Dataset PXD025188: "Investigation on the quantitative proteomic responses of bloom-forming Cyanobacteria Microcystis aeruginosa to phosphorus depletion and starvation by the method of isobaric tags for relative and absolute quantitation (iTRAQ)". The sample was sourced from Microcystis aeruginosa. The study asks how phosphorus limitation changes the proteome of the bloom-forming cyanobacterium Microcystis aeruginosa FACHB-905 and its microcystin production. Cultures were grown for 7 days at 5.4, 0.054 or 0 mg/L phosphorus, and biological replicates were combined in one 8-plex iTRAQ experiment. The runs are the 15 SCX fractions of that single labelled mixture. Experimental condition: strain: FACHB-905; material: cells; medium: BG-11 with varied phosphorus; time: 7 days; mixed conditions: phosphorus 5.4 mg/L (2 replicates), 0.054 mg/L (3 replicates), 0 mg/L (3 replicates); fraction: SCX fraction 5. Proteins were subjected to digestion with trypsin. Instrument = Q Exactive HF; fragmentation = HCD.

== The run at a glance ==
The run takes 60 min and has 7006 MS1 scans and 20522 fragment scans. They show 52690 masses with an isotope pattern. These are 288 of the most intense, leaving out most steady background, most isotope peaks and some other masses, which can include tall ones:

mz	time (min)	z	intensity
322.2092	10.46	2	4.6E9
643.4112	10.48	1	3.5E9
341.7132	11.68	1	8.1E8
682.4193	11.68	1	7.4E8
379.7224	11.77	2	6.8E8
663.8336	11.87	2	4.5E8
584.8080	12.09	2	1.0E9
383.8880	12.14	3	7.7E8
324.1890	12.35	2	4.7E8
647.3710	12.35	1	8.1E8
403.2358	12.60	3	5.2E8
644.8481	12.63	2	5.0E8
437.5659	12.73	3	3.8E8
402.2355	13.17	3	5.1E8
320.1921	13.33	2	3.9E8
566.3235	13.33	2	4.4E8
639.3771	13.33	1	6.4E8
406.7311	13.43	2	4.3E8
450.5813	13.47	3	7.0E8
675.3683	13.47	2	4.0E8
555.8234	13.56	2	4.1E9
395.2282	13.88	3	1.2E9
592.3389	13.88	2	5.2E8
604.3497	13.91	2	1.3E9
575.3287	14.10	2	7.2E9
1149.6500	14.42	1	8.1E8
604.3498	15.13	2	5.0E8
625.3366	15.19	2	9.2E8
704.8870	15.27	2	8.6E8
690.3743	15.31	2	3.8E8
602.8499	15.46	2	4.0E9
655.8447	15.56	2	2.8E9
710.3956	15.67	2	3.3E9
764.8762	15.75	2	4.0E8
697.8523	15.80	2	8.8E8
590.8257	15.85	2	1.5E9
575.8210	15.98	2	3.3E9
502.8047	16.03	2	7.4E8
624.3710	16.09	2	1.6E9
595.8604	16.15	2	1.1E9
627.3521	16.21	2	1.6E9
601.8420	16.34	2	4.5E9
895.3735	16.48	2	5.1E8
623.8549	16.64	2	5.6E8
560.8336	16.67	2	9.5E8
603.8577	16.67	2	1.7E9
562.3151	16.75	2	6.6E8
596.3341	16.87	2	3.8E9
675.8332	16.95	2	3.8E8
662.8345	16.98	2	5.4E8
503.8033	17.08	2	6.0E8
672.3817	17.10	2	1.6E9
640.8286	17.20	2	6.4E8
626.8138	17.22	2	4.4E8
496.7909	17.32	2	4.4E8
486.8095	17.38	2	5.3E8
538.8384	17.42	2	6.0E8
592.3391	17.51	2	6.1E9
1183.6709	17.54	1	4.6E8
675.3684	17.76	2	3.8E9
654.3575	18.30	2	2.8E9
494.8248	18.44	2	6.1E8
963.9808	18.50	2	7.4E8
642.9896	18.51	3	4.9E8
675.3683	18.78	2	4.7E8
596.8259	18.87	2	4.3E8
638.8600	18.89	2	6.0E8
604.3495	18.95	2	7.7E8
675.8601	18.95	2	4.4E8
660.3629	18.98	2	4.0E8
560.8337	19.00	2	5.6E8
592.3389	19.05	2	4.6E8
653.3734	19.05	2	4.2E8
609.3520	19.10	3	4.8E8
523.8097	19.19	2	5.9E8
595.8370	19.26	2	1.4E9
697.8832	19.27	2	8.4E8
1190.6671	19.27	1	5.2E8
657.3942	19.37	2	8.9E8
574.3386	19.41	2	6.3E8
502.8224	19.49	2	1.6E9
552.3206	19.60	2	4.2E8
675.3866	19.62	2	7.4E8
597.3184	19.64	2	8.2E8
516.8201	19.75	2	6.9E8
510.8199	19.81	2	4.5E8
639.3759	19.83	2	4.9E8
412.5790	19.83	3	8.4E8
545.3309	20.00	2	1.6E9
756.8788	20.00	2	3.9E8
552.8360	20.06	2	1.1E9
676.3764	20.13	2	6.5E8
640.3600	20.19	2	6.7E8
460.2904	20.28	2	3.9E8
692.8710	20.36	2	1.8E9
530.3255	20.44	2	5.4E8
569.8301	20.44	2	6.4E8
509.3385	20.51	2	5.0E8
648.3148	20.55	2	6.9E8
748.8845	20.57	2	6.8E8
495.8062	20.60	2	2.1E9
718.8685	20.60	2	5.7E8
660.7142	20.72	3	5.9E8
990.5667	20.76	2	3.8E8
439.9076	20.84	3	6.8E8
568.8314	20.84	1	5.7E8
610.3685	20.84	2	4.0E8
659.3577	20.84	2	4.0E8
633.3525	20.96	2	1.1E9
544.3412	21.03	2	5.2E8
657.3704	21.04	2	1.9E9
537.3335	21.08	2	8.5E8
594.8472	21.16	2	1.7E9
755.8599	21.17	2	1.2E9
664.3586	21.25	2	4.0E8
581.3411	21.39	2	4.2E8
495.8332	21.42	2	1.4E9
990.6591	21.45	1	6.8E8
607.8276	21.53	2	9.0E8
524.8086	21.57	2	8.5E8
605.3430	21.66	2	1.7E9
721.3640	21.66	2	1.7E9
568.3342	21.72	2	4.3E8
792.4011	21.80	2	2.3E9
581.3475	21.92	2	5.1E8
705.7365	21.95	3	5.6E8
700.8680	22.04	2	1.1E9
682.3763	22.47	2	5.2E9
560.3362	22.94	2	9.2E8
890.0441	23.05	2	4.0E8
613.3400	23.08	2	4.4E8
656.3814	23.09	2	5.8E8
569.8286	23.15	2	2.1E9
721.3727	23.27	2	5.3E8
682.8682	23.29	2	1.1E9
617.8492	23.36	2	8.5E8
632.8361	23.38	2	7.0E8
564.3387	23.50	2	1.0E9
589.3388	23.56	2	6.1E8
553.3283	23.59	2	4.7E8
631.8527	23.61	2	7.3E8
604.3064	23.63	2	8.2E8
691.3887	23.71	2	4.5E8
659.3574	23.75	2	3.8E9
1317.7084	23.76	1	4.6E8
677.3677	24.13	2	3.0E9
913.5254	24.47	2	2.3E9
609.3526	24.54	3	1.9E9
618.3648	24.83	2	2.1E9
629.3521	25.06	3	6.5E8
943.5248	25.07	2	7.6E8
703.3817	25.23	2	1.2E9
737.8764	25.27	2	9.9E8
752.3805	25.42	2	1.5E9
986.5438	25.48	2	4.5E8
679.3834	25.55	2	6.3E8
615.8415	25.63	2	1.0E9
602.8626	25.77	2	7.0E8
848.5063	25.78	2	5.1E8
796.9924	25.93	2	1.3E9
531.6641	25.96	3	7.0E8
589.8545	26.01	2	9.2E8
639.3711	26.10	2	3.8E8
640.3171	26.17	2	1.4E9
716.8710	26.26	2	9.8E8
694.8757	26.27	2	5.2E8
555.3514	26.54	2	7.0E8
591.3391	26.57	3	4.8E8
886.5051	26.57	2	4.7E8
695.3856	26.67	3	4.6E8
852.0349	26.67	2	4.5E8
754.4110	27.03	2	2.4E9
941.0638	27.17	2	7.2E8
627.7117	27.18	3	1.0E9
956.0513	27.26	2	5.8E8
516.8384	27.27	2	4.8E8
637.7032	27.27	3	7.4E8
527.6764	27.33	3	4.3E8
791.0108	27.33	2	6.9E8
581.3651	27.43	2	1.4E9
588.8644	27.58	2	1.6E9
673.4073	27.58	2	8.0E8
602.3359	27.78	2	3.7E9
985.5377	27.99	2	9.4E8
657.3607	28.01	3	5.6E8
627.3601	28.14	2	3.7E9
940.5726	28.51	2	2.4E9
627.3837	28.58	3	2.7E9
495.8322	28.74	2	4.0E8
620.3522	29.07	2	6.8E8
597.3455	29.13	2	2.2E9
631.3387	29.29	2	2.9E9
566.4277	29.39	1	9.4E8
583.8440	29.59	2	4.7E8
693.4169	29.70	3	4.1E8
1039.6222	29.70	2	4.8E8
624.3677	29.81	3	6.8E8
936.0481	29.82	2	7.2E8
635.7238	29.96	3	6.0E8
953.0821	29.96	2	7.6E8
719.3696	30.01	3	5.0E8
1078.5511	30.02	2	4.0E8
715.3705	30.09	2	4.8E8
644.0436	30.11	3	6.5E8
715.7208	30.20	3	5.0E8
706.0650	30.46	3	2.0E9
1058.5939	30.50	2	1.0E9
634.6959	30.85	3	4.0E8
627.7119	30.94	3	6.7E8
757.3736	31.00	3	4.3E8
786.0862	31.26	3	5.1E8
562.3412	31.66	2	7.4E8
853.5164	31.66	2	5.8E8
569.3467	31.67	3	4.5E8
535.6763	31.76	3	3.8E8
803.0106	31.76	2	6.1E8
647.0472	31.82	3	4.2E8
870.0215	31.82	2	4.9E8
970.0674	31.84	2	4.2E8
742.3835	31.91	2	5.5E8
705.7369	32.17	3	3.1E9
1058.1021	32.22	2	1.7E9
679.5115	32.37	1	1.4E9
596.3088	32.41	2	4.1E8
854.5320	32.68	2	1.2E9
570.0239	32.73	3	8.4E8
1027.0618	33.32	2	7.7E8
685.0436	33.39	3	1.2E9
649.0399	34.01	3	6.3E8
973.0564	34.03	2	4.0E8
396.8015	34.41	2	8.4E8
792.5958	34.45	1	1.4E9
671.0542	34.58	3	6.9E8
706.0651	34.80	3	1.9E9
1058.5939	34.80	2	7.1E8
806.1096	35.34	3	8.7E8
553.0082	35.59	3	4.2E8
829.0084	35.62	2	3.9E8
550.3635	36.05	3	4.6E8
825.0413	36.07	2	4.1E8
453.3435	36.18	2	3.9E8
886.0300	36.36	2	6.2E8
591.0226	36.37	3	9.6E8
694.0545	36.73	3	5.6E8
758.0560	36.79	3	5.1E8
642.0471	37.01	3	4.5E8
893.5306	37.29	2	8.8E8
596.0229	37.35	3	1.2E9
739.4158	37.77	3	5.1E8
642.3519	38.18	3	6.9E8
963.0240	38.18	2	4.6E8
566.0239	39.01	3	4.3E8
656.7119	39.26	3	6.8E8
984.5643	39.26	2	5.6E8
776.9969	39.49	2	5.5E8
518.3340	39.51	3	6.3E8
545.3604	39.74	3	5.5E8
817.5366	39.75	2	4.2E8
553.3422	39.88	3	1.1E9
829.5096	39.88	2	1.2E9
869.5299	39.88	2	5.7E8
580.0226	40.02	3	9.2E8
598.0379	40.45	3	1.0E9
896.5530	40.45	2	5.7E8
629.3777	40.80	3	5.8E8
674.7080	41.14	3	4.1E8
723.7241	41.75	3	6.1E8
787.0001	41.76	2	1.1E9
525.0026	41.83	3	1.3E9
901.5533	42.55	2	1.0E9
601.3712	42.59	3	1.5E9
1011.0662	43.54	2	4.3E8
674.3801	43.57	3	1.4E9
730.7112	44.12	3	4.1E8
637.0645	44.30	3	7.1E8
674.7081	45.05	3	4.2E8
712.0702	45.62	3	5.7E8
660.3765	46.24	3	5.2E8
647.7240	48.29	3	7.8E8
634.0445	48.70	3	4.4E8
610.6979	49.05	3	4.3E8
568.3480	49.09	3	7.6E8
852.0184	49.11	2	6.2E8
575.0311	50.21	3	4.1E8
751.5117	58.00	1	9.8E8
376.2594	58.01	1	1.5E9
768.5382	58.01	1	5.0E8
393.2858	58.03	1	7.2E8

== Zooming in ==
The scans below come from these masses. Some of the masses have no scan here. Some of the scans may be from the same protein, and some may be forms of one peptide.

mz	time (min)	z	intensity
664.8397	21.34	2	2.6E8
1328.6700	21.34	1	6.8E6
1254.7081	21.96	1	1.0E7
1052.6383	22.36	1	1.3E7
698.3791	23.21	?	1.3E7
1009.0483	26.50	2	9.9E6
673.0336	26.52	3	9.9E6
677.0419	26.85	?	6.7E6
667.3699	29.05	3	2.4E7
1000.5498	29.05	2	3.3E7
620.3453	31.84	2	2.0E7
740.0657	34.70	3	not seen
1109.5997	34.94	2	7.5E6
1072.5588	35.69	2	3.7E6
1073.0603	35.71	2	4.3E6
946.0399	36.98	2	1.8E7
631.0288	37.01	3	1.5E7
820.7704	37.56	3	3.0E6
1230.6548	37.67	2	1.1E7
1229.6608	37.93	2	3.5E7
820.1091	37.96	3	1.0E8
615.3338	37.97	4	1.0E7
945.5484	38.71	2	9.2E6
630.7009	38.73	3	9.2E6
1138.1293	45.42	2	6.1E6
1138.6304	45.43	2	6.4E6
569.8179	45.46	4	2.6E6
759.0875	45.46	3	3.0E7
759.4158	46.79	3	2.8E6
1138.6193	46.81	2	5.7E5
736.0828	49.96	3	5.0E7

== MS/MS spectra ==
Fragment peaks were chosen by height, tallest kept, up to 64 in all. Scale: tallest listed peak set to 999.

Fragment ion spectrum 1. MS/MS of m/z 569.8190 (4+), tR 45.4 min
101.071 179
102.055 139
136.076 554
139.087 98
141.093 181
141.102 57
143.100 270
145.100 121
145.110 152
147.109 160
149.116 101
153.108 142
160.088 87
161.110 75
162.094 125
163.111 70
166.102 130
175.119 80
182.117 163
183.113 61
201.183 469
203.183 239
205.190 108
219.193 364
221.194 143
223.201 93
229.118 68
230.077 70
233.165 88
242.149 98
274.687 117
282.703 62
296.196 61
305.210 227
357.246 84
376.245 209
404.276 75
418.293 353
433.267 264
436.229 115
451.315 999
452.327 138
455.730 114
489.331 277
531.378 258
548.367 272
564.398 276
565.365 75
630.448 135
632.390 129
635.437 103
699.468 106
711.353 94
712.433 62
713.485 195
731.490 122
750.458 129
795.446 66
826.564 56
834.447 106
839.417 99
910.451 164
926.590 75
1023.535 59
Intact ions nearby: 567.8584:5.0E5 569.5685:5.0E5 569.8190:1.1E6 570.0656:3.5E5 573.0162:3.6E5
Best match: (itraq8)-QYDQALQFIDNALK(itraq8) at M+1 (85%); (itraq8)-QYDQALQFIDN(deam)ALK(itraq8) (10%)
The 1 Da shift has two readings: isotope or deamidation.
Labelled peaks (first sequence): {"y1": 451.315, "Y immonium": 136.076, "y2": 564.398, "b1": 433.267, "intact tag": 305.210, "Q immonium": 101.071, "b5": 910.451, "y3": 635.437, "b4": 839.417, "b3": 711.353, "y2++": 282.703, "b6": 1023.535}

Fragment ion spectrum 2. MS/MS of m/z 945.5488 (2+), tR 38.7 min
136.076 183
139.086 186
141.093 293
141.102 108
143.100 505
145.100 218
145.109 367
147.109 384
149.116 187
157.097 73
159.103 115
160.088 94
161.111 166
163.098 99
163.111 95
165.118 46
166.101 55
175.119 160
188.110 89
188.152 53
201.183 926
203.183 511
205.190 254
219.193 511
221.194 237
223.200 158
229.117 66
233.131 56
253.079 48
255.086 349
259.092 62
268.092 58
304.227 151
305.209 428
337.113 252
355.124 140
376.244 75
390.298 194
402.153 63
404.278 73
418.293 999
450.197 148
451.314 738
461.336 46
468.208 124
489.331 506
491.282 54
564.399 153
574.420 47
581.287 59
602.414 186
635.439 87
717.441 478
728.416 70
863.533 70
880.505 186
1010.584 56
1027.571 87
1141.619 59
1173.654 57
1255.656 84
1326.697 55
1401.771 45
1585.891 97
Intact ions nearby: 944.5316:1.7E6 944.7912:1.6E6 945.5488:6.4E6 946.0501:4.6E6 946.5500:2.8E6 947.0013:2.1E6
Best match: (itraq8)-LALDYFNNALK(itraq8) (99%)
Labelled peaks: {"b1": 418.293, "y1": 451.314, "b2": 489.331, "b4": 717.441, "intact tag": 305.209, "a1": 390.298, "b3": 602.414, "b5": 880.505, "Y immonium": 136.076, "y2": 564.399, "y3": 635.439, "b6": 1027.571, "b8": 1255.656, "y5": 863.533, "b7": 1141.619, "y7": 1173.654, "y6": 1010.584, "b9": 1326.697, "a3": 574.420, "a2": 461.336, "y9": 1401.771}

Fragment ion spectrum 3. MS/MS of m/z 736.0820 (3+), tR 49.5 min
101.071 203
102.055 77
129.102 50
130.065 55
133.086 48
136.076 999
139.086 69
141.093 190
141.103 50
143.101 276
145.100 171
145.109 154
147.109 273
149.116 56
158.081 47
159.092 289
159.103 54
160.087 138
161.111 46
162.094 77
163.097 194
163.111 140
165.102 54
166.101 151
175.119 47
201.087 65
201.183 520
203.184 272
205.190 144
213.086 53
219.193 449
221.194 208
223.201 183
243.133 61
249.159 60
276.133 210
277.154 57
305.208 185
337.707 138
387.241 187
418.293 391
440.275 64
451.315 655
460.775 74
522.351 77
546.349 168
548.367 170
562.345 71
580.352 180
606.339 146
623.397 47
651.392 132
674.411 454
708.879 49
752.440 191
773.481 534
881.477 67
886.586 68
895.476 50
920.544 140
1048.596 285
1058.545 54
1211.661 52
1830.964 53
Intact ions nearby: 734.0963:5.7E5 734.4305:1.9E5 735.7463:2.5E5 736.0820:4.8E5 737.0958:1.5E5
Best match: (itraq8)-LQQVFQYLETAEK(itraq8) at M+1 (99%)
Labelled peaks: {"Y immonium": 136.076, "y1": 451.315, "b4": 773.481, "b3": 674.411, "b1": 418.293, "b6": 1048.596, "Q immonium": 101.071, "y4": 752.440, "intact tag": 305.208, "y2": 580.352, "b2": 546.349, "b5": 920.544, "y3": 651.392, "E immonium": 102.055, "y2-H2O": 562.345, "y5": 881.477, "b7": 1211.661}

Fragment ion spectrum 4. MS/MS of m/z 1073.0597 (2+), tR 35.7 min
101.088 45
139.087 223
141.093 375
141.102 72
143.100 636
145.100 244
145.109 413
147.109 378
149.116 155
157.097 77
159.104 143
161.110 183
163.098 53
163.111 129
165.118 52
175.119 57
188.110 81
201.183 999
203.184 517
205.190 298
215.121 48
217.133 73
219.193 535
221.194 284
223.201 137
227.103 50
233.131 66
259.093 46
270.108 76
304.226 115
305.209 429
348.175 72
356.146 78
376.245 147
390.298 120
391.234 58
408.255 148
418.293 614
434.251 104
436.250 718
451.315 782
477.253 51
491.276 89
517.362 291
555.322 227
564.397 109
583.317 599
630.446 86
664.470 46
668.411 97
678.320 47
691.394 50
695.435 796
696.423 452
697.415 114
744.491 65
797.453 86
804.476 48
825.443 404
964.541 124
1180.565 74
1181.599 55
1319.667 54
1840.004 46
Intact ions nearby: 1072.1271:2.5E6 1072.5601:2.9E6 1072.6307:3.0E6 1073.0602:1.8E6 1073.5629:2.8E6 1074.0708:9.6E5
Best match: (itraq8)-MFIEPEEPGDPFK(itraq8) at M+1 (99%)
Labelled peaks: {"y3": 695.435, "y1": 451.315, "b1": 436.250, "b2": 583.317, "intact tag": 305.209, "b4": 825.443, "a2": 555.322, "a1": 408.255, "y6": 964.541, "a3": 668.411, "a4": 797.453, "internal PGD": 270.108, "y9": 1319.667}

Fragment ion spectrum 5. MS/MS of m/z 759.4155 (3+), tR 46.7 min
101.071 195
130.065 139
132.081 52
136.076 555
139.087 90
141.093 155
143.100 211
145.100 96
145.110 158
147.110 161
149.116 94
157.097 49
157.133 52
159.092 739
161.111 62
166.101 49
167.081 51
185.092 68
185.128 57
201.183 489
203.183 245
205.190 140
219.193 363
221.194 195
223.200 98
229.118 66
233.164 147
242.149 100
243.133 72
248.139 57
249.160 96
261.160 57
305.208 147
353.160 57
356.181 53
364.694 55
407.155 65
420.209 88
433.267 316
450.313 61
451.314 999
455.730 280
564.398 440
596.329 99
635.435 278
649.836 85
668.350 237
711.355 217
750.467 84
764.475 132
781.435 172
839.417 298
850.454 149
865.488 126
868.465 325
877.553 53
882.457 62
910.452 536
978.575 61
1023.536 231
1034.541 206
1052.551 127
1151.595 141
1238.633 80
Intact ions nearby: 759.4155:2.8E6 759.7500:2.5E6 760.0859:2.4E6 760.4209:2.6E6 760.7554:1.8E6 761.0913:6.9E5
Best match: (itraq8)-QYDQALQFIDN(deam)ALK(itraq8) (99%)
Labelled peaks: {"y1": 451.314, "Y immonium": 136.076, "b5": 910.452, "y2": 564.398, "b1": 433.267, "b4": 839.417, "y3": 635.435, "b6": 1023.536, "b3": 711.355, "Q immonium": 101.071, "intact tag": 305.208, "b7": 1151.595, "y5": 865.488, "b2": 596.329, "y4": 750.467, "internal YDQ": 407.155, "a5": 882.457, "y6": 978.575}

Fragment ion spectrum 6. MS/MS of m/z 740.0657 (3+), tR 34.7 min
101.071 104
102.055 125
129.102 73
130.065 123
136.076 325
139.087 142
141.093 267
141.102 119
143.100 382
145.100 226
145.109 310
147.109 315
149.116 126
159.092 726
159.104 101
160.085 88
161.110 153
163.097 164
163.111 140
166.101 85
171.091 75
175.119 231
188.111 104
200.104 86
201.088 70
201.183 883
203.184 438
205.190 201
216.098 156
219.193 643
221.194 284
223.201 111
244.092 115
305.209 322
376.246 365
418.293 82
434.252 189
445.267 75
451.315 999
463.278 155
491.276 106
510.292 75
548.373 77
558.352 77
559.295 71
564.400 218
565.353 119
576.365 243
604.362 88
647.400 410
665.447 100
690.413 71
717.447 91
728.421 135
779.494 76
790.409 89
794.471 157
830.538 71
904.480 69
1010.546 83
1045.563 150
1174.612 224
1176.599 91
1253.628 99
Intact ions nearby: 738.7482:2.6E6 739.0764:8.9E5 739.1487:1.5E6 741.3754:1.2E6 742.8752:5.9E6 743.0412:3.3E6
Best match: (itraq8)-ASLAFTDQDWNTLK(itraq8) (99%)
Labelled peaks: {"y1": 451.315, "W immonium": 159.092, "b4": 647.400, "b1": 376.246, "intact tag": 305.209, "b3": 576.365, "y2": 564.400, "b5": 794.471, "b2": 463.278, "Q immonium": 101.071, "y3": 665.447, "b9": 1253.628, "b7": 1010.546, "a3": 548.373, "b3-H2O": 558.352, "y4": 779.494, "b2-H2O": 445.267}

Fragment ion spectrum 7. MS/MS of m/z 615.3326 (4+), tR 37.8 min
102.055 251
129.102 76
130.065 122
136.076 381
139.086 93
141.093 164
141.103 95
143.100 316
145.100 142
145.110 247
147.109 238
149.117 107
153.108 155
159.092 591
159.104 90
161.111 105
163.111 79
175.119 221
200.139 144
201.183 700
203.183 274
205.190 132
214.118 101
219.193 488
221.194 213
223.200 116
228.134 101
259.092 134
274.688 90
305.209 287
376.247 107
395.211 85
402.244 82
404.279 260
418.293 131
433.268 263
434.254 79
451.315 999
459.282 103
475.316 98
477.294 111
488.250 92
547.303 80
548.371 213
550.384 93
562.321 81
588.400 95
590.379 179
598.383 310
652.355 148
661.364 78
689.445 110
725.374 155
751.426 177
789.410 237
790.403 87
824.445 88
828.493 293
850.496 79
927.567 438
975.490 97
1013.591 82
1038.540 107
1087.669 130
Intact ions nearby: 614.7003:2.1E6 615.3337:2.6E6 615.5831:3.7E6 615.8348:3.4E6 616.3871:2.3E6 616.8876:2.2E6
Best match: (itraq8)-QNNQWVNITSEELFK(itraq8) (90%)
Labelled peaks: {"y1": 451.315, "W immonium": 159.092, "y2": 598.383, "intact tag": 305.209, "b1": 433.268, "E immonium": 102.055, "b4": 789.410, "b5": 975.490}

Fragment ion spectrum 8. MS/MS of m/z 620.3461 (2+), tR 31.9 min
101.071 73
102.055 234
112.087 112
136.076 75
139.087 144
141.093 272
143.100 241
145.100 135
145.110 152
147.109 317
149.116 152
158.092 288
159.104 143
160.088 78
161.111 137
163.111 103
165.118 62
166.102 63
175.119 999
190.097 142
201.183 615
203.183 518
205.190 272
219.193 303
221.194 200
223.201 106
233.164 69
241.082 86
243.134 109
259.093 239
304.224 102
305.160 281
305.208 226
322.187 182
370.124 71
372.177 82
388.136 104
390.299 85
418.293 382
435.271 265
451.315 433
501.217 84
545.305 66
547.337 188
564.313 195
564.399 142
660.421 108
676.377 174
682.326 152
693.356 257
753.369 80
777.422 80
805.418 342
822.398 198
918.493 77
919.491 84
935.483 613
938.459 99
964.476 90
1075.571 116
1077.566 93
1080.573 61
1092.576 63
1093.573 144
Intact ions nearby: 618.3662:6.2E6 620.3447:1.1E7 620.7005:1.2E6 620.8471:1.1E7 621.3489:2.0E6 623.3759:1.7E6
Best match: (itraq8)-LEEEIFR (99%)
Labelled peaks: {"y1": 175.119, "b1": 418.293, "b4": 805.418, "y1-NH3": 158.092, "y2-NH3": 305.160, "y3": 435.271, "y5": 693.356, "E immonium": 102.055, "y6": 822.398, "y4": 564.313, "b2": 547.337, "y2": 322.187, "b3": 676.377, "R-NH3 immonium": 112.087, "internal EEE": 388.136, "a1": 390.299, "b5 M+1": 919.491, "internal EEEI": 501.217, "internal EEI": 372.177, "a4": 777.422, "b5": 918.493, "internal EEE-H2O": 370.124}

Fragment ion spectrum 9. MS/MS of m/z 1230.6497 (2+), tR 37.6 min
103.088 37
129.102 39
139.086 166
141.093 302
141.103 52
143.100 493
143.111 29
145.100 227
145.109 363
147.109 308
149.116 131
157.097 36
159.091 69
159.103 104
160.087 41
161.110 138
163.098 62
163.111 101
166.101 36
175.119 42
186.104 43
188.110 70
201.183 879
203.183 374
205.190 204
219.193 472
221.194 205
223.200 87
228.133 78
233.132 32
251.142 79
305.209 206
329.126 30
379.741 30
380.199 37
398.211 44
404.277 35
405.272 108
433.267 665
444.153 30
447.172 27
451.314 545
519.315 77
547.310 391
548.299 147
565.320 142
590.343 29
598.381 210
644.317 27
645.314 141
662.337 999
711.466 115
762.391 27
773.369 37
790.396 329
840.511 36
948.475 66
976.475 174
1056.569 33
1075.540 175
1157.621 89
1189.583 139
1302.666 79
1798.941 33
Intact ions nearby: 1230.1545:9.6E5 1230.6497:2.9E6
Best match: (itraq8)-QNN(deam)QWVNITSEELFK(itraq8) at M+1 (90%)
Labelled peaks: {"b3": 662.337, "b1": 433.267, "y1": 451.314, "b2": 547.310, "b4": 790.396, "y2": 598.381, "intact tag": 305.209, "b6": 1075.540, "b5": 976.475, "b3-NH3": 645.314, "b7": 1189.583, "y3": 711.466, "a1": 405.272, "y7": 1157.621, "b8": 1302.666, "internal NI": 228.133, "a2": 519.315, "W immonium": 159.091, "y13-NH3++": 948.475, "b4-NH3": 773.369, "y4": 840.511, "y6": 1056.569, "internal TSEE": 447.172}

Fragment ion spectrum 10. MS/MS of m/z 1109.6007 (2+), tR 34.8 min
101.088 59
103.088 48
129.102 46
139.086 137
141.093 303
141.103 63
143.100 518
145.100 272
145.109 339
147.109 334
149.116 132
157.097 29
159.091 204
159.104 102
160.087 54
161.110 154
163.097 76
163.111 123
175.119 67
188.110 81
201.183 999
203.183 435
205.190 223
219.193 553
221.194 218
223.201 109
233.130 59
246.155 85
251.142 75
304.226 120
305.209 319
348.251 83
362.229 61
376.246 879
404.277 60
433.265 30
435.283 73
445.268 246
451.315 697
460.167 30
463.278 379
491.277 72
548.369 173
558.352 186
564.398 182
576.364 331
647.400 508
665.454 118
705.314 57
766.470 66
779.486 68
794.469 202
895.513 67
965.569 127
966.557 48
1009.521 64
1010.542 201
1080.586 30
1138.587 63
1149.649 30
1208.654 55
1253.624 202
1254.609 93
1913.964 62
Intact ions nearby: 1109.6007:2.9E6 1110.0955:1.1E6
The same neutral mass as scan 6, at another charge and at about the same time. Recurring here: scan 6's b4, b5, b7, b9, y1, y2, y3 and y4.
Best match: (itraq8)-ASLAFTDQDWNTLK(itraq8) (99%)
Labelled peaks: {"b1": 376.246, "y1": 451.315, "b4": 647.400, "b2": 463.278, "b3": 576.364, "intact tag": 305.209, "b2-H2O": 445.268, "W immonium": 159.091, "b5": 794.469, "b9": 1253.624, "b7": 1010.542, "b3-H2O": 558.352, "y2": 564.398, "a3": 548.369, "y5": 965.569, "y3": 665.454, "a1": 348.251, "a2": 435.283, "y4": 779.486, "b6": 895.513, "a5": 766.470, "b8": 1138.587, "y7": 1208.654, "internal TDQD": 460.167, "y6": 1080.586}

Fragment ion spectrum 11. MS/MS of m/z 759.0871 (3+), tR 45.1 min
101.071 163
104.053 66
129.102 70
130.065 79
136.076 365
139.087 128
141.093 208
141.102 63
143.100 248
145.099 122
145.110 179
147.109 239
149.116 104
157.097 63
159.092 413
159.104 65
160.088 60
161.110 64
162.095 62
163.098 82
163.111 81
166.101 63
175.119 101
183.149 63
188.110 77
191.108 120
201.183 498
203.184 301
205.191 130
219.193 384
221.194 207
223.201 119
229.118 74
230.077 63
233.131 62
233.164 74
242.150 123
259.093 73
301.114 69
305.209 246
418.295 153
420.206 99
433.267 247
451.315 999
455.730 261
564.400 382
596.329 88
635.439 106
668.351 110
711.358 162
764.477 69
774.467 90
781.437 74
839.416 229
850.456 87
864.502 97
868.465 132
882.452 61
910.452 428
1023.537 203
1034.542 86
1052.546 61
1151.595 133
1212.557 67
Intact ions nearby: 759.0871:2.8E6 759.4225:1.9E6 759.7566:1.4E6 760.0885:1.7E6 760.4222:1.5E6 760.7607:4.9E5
Compared with scan 5, this peptide measures about 0.99 Da lighter. Shared peaks include that scan's b3, b4, b5, b6, b7, y1, y2 and y3. Shifted by that mass: scan 5's y5 to 864.502.
Best match: (itraq8)-QYDQALQFIDNALK(itraq8) (99%)
Labelled peaks: {"y1": 451.315, "b5": 910.452, "y2": 564.400, "Y immonium": 136.076, "b1": 433.267, "intact tag": 305.209, "b4": 839.416, "b6": 1023.537, "Q immonium": 101.071, "b3": 711.358, "b7": 1151.595, "y3": 635.439, "y5": 864.502, "b2": 596.329, "internal DNA": 301.114, "a5": 882.452}

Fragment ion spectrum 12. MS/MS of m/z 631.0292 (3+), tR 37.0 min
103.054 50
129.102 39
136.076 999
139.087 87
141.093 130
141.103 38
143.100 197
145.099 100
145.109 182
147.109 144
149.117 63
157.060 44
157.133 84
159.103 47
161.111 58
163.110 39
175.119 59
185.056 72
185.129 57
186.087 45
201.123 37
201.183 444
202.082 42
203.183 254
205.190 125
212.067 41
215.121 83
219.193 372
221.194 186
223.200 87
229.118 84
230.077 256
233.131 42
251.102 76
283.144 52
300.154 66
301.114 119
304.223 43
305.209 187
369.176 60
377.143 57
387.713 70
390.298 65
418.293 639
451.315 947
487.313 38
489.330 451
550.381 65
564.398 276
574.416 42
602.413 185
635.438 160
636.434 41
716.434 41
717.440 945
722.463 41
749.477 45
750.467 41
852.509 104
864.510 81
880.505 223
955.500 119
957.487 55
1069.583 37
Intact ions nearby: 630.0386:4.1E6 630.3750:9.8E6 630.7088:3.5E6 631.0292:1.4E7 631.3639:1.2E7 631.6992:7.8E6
Against scan 2, the neutral mass is about 0.98 Da heavier. Recurring here: that scan's b1, b2, b3, b4, b5, y1, y2 and y3. Moved by the same mass: that scan's y5 to 864.510.
Best match: (itraq8)-LALDYFN(deam)NALK(itraq8) (60%); (itraq8)-LALDYFNN(deam)ALK(itraq8) (35%)
The peaks do not settle the modification site.
Labelled peaks (first sequence): {"Y immonium": 136.076, "y1": 451.315, "b4": 717.440, "b1": 418.293, "b2": 489.330, "y2": 564.398, "internal N(deam)N": 230.077, "b5": 880.505, "intact tag": 305.209, "b3": 602.413, "y3": 635.438, "internal N(deam)NA": 301.114, "a5": 852.509, "internal LD": 229.118, "y5": 864.510, "internal ALD": 300.154, "a1": 390.298, "internal FN(deam)N": 377.143, "internal NA": 186.087, "y4": 749.477, "internal N(deam)N-CO": 202.082, "a3": 574.416, "internal LD-CO": 201.123}

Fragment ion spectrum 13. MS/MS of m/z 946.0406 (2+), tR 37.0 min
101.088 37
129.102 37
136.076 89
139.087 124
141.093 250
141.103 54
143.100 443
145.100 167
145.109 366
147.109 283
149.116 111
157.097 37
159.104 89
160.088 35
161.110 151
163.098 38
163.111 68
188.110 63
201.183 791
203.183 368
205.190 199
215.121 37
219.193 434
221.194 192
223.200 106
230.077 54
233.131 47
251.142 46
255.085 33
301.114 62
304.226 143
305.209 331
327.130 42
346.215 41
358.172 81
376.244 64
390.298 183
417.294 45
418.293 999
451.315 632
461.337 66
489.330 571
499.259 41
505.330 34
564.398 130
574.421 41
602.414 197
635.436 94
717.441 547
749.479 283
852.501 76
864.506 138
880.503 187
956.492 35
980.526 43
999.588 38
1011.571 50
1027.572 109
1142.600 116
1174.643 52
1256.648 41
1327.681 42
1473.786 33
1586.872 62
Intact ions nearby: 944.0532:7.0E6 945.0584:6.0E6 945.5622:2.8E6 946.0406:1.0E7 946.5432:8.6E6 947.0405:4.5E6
Compared with scan 2, this peptide measures about 0.98 Da heavier. Shared peaks include scan 2's b2, b3, b4, b5, b6, y1, y2 and y3. Moved by the same mass: that scan's b7 to 1142.600, b8 to 1256.648, b9 to 1327.681, y5 to 864.506, y6 to 1011.571.
Best match: (itraq8)-LALDYFN(deam)NALK(itraq8) (99%)
Labelled peaks: {"b1": 418.293, "y1": 451.315, "b2": 489.330, "b4": 717.441, "intact tag": 305.209, "y4": 749.479, "b3": 602.414, "b5": 880.503, "a1": 390.298, "y5": 864.506, "y2": 564.398, "b7": 1142.600, "b6": 1027.572, "y3": 635.436, "Y immonium": 136.076, "a2": 461.337, "internal N(deam)NA": 301.114, "internal N(deam)N": 230.077, "y7": 1174.643, "y6": 1011.571, "b9": 1327.681, "b8": 1256.648, "a3": 574.421, "y10": 1473.786}

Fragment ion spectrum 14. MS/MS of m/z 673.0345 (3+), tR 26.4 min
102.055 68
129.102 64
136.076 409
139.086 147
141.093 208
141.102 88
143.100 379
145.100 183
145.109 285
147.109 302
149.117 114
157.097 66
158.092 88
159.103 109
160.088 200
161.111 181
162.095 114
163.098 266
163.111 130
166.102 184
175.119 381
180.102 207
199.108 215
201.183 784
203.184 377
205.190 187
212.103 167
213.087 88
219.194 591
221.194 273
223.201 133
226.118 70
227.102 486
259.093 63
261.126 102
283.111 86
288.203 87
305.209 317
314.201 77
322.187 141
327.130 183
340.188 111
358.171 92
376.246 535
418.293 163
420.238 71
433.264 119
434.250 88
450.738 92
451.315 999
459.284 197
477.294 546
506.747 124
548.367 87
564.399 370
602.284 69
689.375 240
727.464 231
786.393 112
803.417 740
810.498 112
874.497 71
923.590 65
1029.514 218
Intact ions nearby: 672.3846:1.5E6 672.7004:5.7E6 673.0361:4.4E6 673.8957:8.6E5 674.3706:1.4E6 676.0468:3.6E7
Best match: (itraq8)-ATPDNPELM(ox)YLK(itraq8) at M+1 (99%)
Labelled peaks: {"y1": 451.315, "b5": 803.417, "b2": 477.294, "b1": 376.246, "Y immonium": 136.076, "y2": 564.399, "intact tag": 305.209, "b4": 689.375, "y3": 727.464, "b7": 1029.514, "b2-H2O": 459.284, "internal PDN": 327.130, "y4-CH4SO": 810.498, "b5-NH3": 786.393, "y4": 874.497, "E immonium": 102.055}

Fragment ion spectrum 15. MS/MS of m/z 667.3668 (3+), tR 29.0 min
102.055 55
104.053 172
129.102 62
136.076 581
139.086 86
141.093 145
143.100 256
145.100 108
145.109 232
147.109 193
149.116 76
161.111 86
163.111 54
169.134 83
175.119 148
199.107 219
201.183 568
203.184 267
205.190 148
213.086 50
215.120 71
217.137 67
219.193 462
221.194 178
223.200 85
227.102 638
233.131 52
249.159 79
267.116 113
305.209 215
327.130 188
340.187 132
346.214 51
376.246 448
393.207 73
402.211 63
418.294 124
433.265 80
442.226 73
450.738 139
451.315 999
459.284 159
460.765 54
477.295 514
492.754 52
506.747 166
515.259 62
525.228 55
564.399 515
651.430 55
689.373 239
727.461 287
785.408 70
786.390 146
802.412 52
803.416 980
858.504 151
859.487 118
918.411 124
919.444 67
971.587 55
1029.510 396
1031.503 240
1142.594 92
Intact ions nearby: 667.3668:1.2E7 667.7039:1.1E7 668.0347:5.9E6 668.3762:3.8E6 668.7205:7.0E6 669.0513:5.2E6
Best match: (itraq8)-ATPDNPELMYLK(itraq8) (99%)
Labelled peaks: {"y1": 451.315, "b5": 803.416, "internal PE": 227.102, "Y immonium": 136.076, "y2": 564.399, "b2": 477.295, "b1": 376.246, "b7": 1029.510, "y3": 727.461, "b4": 689.373, "internal TP": 199.107, "intact tag": 305.209, "internal PDN": 327.130, "M immonium": 104.053, "b2-H2O": 459.284, "y4": 858.504, "b5-NH3": 786.390, "internal PEL": 340.187, "b8": 1142.594, "b5-H2O": 785.408, "E immonium": 102.055, "y5": 971.587, "internal PD": 213.086}

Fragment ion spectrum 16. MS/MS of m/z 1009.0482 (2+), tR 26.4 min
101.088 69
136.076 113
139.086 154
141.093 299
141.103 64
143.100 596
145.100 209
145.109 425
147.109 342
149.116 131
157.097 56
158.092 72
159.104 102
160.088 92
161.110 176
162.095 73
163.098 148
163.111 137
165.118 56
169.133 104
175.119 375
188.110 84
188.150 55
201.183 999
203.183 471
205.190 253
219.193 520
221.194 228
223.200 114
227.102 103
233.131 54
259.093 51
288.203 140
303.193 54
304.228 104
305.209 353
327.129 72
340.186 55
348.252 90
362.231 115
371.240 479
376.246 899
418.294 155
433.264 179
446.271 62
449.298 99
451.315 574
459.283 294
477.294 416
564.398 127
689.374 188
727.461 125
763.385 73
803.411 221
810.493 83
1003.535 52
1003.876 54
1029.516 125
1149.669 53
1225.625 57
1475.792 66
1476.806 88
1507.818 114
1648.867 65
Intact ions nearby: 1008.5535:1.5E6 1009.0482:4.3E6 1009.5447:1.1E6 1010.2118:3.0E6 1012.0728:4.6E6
Best match: (itraq8)-ATPDNPELM(ox)YLK(itraq8) at M+1 (99%)
Labelled peaks: {"b1": 376.246, "y1": 451.315, "b2": 477.294, "intact tag": 305.209, "b2-H2O": 459.283, "b5": 803.411, "b4": 689.374, "y2": 564.398, "y3": 727.461, "b7": 1029.516, "Y immonium": 136.076, "a2": 449.298, "a1": 348.252, "y10-CH4SO M+1": 1476.806, "y4-CH4SO": 810.493, "internal PDN": 327.129, "y10-CH4SO": 1475.792, "b9-CH4SO": 1225.625, "internal PEL": 340.186, "y7-CH4SO": 1149.669}

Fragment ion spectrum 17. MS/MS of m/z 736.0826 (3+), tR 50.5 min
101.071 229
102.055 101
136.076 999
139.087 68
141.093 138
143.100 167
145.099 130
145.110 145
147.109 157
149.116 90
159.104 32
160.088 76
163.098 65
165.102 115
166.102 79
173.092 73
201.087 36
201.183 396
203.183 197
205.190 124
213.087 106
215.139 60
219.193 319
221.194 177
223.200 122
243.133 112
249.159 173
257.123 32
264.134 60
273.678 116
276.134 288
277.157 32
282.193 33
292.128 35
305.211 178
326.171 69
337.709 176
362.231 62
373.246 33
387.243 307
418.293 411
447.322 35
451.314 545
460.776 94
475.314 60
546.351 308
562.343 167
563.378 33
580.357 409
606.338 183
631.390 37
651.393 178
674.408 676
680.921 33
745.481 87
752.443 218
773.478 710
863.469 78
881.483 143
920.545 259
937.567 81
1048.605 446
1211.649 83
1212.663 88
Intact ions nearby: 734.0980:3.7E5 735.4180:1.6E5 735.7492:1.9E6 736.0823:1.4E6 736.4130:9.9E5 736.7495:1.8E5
Best match: (itraq8)-LQQVFQYLETAEK(itraq8) at M+1 (99%)
Labelled peaks: {"Y immonium": 136.076, "b4": 773.478, "b3": 674.408, "y1": 451.314, "b6": 1048.605, "b1": 418.293, "y2": 580.357, "b2": 546.351, "internal FQ": 276.134, "b5": 920.545, "Q immonium": 101.071, "y4": 752.443, "intact tag": 305.211, "y3": 651.393, "y2-H2O": 562.343, "y5": 881.483, "internal LE": 243.133, "E immonium": 102.055, "a4": 745.481, "y5-H2O": 863.469, "internal TA": 173.092, "internal QY-CO": 264.134, "internal LE-CO": 215.139, "internal AE": 201.087, "internal QY": 292.128, "internal QQ": 257.123}

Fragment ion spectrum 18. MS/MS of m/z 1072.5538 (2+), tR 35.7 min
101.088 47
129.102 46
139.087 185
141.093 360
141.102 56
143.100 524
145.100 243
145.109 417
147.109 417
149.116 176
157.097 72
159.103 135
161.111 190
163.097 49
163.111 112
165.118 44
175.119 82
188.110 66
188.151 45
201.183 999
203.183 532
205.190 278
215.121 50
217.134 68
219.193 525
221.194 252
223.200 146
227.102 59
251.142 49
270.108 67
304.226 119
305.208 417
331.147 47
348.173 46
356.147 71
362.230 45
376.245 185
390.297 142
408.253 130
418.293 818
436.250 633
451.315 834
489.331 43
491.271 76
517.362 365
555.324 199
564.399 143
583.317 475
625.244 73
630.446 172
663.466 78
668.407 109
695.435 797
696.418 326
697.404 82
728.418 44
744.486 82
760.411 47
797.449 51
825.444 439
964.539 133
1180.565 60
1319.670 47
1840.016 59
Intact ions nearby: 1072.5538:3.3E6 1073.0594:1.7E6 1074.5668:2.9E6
Best match: (itraq8)-MFIEPEEPGDPFK(itraq8) (90%)
Labelled peaks: {"y1": 451.315, "y3": 695.435, "b1": 436.250, "b2": 583.317, "b4": 825.444, "intact tag": 305.208, "a2": 555.324, "y6": 964.539, "a1": 408.253, "a3": 668.407, "internal PEEPGD": 625.244, "internal PGD": 270.108, "a4": 797.449, "y9": 1319.670}

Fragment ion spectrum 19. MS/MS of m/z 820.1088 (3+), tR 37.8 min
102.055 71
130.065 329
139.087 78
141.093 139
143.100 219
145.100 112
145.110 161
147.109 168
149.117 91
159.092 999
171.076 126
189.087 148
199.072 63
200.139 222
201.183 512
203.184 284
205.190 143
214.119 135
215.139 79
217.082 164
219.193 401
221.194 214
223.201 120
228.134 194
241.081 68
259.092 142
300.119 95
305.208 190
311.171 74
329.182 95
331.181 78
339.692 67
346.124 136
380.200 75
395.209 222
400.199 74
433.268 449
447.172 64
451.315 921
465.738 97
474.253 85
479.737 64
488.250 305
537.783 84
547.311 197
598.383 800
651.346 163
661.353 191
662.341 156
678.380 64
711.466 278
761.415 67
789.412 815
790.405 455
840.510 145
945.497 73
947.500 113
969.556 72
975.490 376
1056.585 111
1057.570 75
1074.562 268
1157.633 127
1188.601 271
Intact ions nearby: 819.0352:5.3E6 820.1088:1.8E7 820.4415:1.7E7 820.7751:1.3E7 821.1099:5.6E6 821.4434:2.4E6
The same neutral mass as scan 7, in a different charge state and at about the same time. Shared peaks include that scan's b1, b4, b5, y1 and y2.
Best match: (itraq8)-QNNQWVNITSEELFK(itraq8) (99%)
Labelled peaks: {"W immonium": 159.092, "y1": 451.315, "b4": 789.412, "y2": 598.383, "b1": 433.268, "b5": 975.490, "y3": 711.466, "b7": 1188.601, "b6": 1074.562, "internal NI-CO": 200.139, "b2": 547.311, "internal NI": 228.134, "b3": 661.353, "intact tag": 305.208, "internal SE": 217.082, "internal TS": 189.087, "y4": 840.510, "internal EE": 259.092, "internal SEE": 346.124, "internal VN": 214.119, "y7": 1157.633, "internal TS-H2O": 171.076, "y13-H2O++": 947.500, "y6": 1056.585, "internal NIT": 329.182, "internal IT": 215.139, "internal WVN": 400.199, "internal NIT-H2O": 311.171, "y5": 969.556, "E immonium": 102.055, "internal EE-H2O": 241.081, "a4": 761.415, "internal TSEE": 447.172, "internal SE-H2O": 199.072}

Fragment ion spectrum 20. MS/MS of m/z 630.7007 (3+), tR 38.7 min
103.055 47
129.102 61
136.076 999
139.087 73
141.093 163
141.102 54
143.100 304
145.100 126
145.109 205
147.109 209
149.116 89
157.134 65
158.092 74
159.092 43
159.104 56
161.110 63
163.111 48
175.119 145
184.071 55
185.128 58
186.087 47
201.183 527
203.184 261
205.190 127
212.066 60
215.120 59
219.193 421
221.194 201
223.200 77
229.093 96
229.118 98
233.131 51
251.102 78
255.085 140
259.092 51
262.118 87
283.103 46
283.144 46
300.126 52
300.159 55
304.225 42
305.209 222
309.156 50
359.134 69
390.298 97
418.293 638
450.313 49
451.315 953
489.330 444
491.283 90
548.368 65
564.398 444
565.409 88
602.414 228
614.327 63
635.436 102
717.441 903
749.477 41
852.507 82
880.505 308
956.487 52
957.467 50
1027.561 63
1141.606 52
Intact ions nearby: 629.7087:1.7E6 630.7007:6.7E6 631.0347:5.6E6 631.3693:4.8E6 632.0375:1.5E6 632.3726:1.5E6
Same neutral mass as scan 2, in a different charge state and at about the same time. Recurring here: that scan's b3, b4, b5, b6, b7, y1, y2 and y3.
Best match: (itraq8)-LALDYFNNALK(itraq8) (99%)
Labelled peaks: {"Y immonium": 136.076, "y1": 451.315, "b4": 717.441, "b1": 418.293, "y2": 564.398, "b2": 489.330, "b5": 880.505, "b3": 602.414, "intact tag": 305.209, "y3": 635.436, "internal LD": 229.118, "a1": 390.298, "internal NN": 229.093, "internal FN": 262.118, "a5": 852.507, "internal NA-CO": 158.092, "internal AL-CO": 157.134, "b6": 1027.561, "internal AL": 185.128, "internal NNA": 300.126, "b7": 1141.606, "internal NA": 186.087, "y4": 749.477}

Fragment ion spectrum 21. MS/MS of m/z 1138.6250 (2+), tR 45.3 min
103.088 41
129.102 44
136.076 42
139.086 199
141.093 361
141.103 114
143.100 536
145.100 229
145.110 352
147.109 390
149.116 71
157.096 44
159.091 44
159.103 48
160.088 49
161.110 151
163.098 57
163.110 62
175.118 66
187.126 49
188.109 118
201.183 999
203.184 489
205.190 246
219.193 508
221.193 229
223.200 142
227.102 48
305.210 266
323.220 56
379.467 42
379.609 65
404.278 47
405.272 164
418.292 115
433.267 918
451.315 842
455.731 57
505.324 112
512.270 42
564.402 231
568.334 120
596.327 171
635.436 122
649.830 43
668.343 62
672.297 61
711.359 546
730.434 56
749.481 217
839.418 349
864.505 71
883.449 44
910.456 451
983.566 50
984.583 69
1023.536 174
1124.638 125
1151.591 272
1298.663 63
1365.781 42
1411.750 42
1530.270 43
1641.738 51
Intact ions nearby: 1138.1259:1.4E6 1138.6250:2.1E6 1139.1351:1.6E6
Best match: (itraq8)-QYDQALQFIDNALK(itraq8) at M+1 (99%)
Labelled peaks: {"b1": 433.267, "y1": 451.315, "b3": 711.359, "b5": 910.456, "b4": 839.418, "b7": 1151.591, "intact tag": 305.210, "y2": 564.402, "y4": 749.481, "b6": 1023.536, "b2": 596.327, "a1": 405.272, "y7": 1124.638, "y3": 635.436, "a2": 568.334, "y5": 864.505, "b8": 1298.663, "Y immonium": 136.076, "y9": 1365.781, "b9": 1411.750}

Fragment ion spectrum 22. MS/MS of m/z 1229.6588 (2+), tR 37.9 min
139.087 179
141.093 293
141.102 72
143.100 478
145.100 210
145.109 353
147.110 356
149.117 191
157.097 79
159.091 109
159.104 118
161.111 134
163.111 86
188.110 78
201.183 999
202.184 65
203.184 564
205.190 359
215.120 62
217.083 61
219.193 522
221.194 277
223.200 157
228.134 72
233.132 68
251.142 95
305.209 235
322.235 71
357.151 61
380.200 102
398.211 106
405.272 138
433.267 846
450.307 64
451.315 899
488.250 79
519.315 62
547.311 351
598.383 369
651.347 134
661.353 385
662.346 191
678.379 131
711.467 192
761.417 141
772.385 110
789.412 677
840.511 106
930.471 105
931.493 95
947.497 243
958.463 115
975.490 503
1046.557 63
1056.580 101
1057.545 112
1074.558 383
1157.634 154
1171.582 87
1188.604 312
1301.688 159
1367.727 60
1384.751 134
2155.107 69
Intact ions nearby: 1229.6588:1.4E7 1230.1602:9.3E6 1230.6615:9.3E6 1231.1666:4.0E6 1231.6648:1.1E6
Same neutral mass as scan 19, in a different charge state and at about the same time. The peaks in common include that scan's b6, b7, y1, y2, y3, y4, y6 and y7.
Best match: (itraq8)-QNNQWVNITSEELFK(itraq8) (99%)
Labelled peaks: {"y1": 451.315, "b1": 433.267, "b4": 789.412, "b5": 975.490, "b3": 661.353, "b6": 1074.558, "y2": 598.383, "b2": 547.311, "b7": 1188.604, "y13-H2O++": 947.497, "intact tag": 305.209, "y3": 711.467, "b8": 1301.688, "y7": 1157.634, "a4": 761.417, "a1": 405.272, "y9": 1384.751, "b5-NH3": 958.463, "b6-NH3": 1057.545, "b4-NH3": 772.385, "W immonium": 159.091, "y4": 840.511, "y6": 1056.580, "b7-NH3": 1171.582, "internal NI": 228.134, "a6": 1046.557, "a2": 519.315, "internal SE": 217.083, "internal NNQ": 357.151, "y9-NH3": 1367.727}

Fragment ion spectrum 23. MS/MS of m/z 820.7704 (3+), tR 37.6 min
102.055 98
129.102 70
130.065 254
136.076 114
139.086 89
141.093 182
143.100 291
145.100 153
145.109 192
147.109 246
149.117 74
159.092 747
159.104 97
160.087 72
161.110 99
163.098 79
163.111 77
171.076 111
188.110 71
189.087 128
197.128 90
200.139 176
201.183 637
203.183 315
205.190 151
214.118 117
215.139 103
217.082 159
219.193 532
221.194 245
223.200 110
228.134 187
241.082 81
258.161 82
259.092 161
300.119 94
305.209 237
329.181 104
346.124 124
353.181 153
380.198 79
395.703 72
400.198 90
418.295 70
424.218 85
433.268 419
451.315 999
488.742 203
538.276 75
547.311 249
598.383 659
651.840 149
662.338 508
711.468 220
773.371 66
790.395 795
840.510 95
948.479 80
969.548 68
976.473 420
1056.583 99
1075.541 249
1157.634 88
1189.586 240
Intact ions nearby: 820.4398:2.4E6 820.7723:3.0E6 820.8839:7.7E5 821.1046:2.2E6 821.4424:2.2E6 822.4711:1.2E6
Best match: (itraq8)-QNN(deam)QWVNITSEELFK(itraq8) at M+1 (90%)
Labelled peaks: {"y1": 451.315, "b4": 790.395, "W immonium": 159.092, "y2": 598.383, "b3": 662.338, "b5": 976.473, "b1": 433.268, "b2": 547.311, "b6": 1075.541, "b7": 1189.586, "intact tag": 305.209, "y3": 711.468, "internal NI": 228.134, "internal NI-CO": 200.139, "internal EE": 259.092, "internal SE": 217.082, "internal TS": 189.087, "internal SEE": 346.124, "internal VN": 214.118, "internal TS-H2O": 171.076, "internal NIT": 329.181, "internal IT": 215.139, "y6": 1056.583, "E immonium": 102.055, "y4": 840.510, "internal IT-H2O": 197.128, "internal WVN": 400.198, "y7": 1157.634, "internal EE-H2O": 241.082, "y13-NH3++": 948.479, "y5": 969.548, "b4-NH3": 773.371}

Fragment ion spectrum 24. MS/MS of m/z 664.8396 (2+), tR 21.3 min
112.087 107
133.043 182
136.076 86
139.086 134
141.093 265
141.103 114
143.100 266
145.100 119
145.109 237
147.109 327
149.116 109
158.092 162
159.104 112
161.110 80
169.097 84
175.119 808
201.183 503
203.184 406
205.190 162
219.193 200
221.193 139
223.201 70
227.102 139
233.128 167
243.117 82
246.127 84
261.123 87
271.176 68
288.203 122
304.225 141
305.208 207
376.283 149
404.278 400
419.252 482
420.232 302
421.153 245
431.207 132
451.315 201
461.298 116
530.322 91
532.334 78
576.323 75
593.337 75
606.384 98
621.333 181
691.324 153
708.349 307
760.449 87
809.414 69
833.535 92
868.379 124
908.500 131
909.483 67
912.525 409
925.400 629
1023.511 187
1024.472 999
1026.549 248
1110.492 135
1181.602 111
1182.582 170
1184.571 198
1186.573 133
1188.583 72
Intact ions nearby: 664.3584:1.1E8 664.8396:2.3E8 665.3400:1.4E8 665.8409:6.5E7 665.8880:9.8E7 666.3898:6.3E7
Best match: (itraq8)-VGC(cam)PYC(cam)LR (99%)
Labelled peaks: {"y1": 175.119, "y7": 925.400, "b1": 404.278, "y5": 708.349, "internal C(cam)PY": 421.153, "C(cam) immonium": 133.043, "b3": 621.333, "y1-NH3": 158.092, "y5-NH3": 691.324, "a1": 376.283, "y3-NH3": 431.207, "y6": 868.379, "y2": 288.203, "b2": 461.298, "R-NH3 immonium": 112.087, "Y immonium": 136.076, "a3": 593.337, "y2-NH3": 271.176}

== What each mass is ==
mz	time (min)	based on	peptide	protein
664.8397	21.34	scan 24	(itraq8)-VGC(cam)PYC(cam)LR	Putative peroxiredoxin (B0JLA1)
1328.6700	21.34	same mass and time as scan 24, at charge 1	(itraq8)-VGC(cam)PYC(cam)LR	Putative peroxiredoxin (B0JLA1)
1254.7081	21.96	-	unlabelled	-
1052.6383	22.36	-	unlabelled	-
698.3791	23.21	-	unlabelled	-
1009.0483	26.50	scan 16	(itraq8)-ATPDNPELM(ox)YLK(itraq8) at M+1	Tetratricopeptide TPR_2 (B0JYE4)
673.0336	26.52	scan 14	(itraq8)-ATPDNPELM(ox)YLK(itraq8) at M+1	Tetratricopeptide TPR_2 (B0JYE4)
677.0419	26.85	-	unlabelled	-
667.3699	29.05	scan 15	(itraq8)-ATPDNPELMYLK(itraq8)	Tetratricopeptide TPR_2 (B0JYE4)
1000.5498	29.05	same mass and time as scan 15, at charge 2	(itraq8)-ATPDNPELMYLK(itraq8)	Tetratricopeptide TPR_2 (B0JYE4)
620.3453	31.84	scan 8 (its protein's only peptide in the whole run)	(itraq8)-LEEEIFR	Transposase (B0JYA6) (rests on one peptide)
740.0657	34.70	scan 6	(itraq8)-ASLAFTDQDWNTLK(itraq8)	Tetratricopeptide TPR_2 (B0JYE4)
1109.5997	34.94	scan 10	(itraq8)-ASLAFTDQDWNTLK(itraq8)	Tetratricopeptide TPR_2 (B0JYE4)
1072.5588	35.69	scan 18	(itraq8)-MFIEPEEPGDPFK(itraq8)	Putative peroxiredoxin (B0JLA1)
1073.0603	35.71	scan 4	(itraq8)-MFIEPEEPGDPFK(itraq8) at M+1	Putative peroxiredoxin (B0JLA1)
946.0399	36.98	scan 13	(itraq8)-LALDYFN(deam)NALK(itraq8)	Tetratricopeptide TPR_2 (B0JYE4)
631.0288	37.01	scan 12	(itraq8)-LALDYFN(deam)NALK(itraq8) (site uncertain)	Tetratricopeptide TPR_2 (B0JYE4)
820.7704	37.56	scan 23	(itraq8)-QNN(deam)QWVNITSEELFK(itraq8) at M+1	Putative peroxiredoxin (B0JLA1)
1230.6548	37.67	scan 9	(itraq8)-QNN(deam)QWVNITSEELFK(itraq8) at M+1	Putative peroxiredoxin (B0JLA1)
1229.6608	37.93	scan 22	(itraq8)-QNNQWVNITSEELFK(itraq8)	Putative peroxiredoxin (B0JLA1)
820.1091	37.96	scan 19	(itraq8)-QNNQWVNITSEELFK(itraq8)	Putative peroxiredoxin (B0JLA1)
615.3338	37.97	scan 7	(itraq8)-QNNQWVNITSEELFK(itraq8)	Putative peroxiredoxin (B0JLA1)
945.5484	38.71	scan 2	(itraq8)-LALDYFNNALK(itraq8)	Tetratricopeptide TPR_2 (B0JYE4)
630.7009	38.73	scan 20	(itraq8)-LALDYFNNALK(itraq8)	Tetratricopeptide TPR_2 (B0JYE4)
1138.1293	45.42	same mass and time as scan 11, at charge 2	(itraq8)-QYDQALQFIDNALK(itraq8)	Tetratricopeptide TPR_2 (B0JYE4)
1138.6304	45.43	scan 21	(itraq8)-QYDQALQFIDNALK(itraq8) at M+1	Tetratricopeptide TPR_2 (B0JYE4)
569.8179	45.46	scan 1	(itraq8)-QYDQALQFIDNALK(itraq8) at M+1	Tetratricopeptide TPR_2 (B0JYE4)
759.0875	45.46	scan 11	(itraq8)-QYDQALQFIDNALK(itraq8)	Tetratricopeptide TPR_2 (B0JYE4)
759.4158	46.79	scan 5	(itraq8)-QYDQALQFIDN(deam)ALK(itraq8)	Tetratricopeptide TPR_2 (B0JYE4)
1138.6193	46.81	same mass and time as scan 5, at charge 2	(itraq8)-QYDQALQFIDN(deam)ALK(itraq8)	Tetratricopeptide TPR_2 (B0JYE4)
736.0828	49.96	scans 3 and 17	(itraq8)-LQQVFQYLETAEK(itraq8) at M+1	Tetratricopeptide TPR_2 (B0JYE4)

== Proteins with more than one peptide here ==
- Scans 1, 2, 3, 5, 6, 10, 11, 12, 13, 14, 15, 16, 17, 20 and 21: 5 peptides of Tetratricopeptide TPR_2 (MAE_53600, B0JYE4). These scans cover residues 85-98, 147-159, 217-242 and 261-271 of its 304 residues.
- Scans 4, 7, 9, 18, 19, 22, 23 and 24: 3 peptides of Putative peroxiredoxin (MAE_62780, B0JLA1). These scans cover residues 19-33, 140-152 and 179-186 of its 243 residues.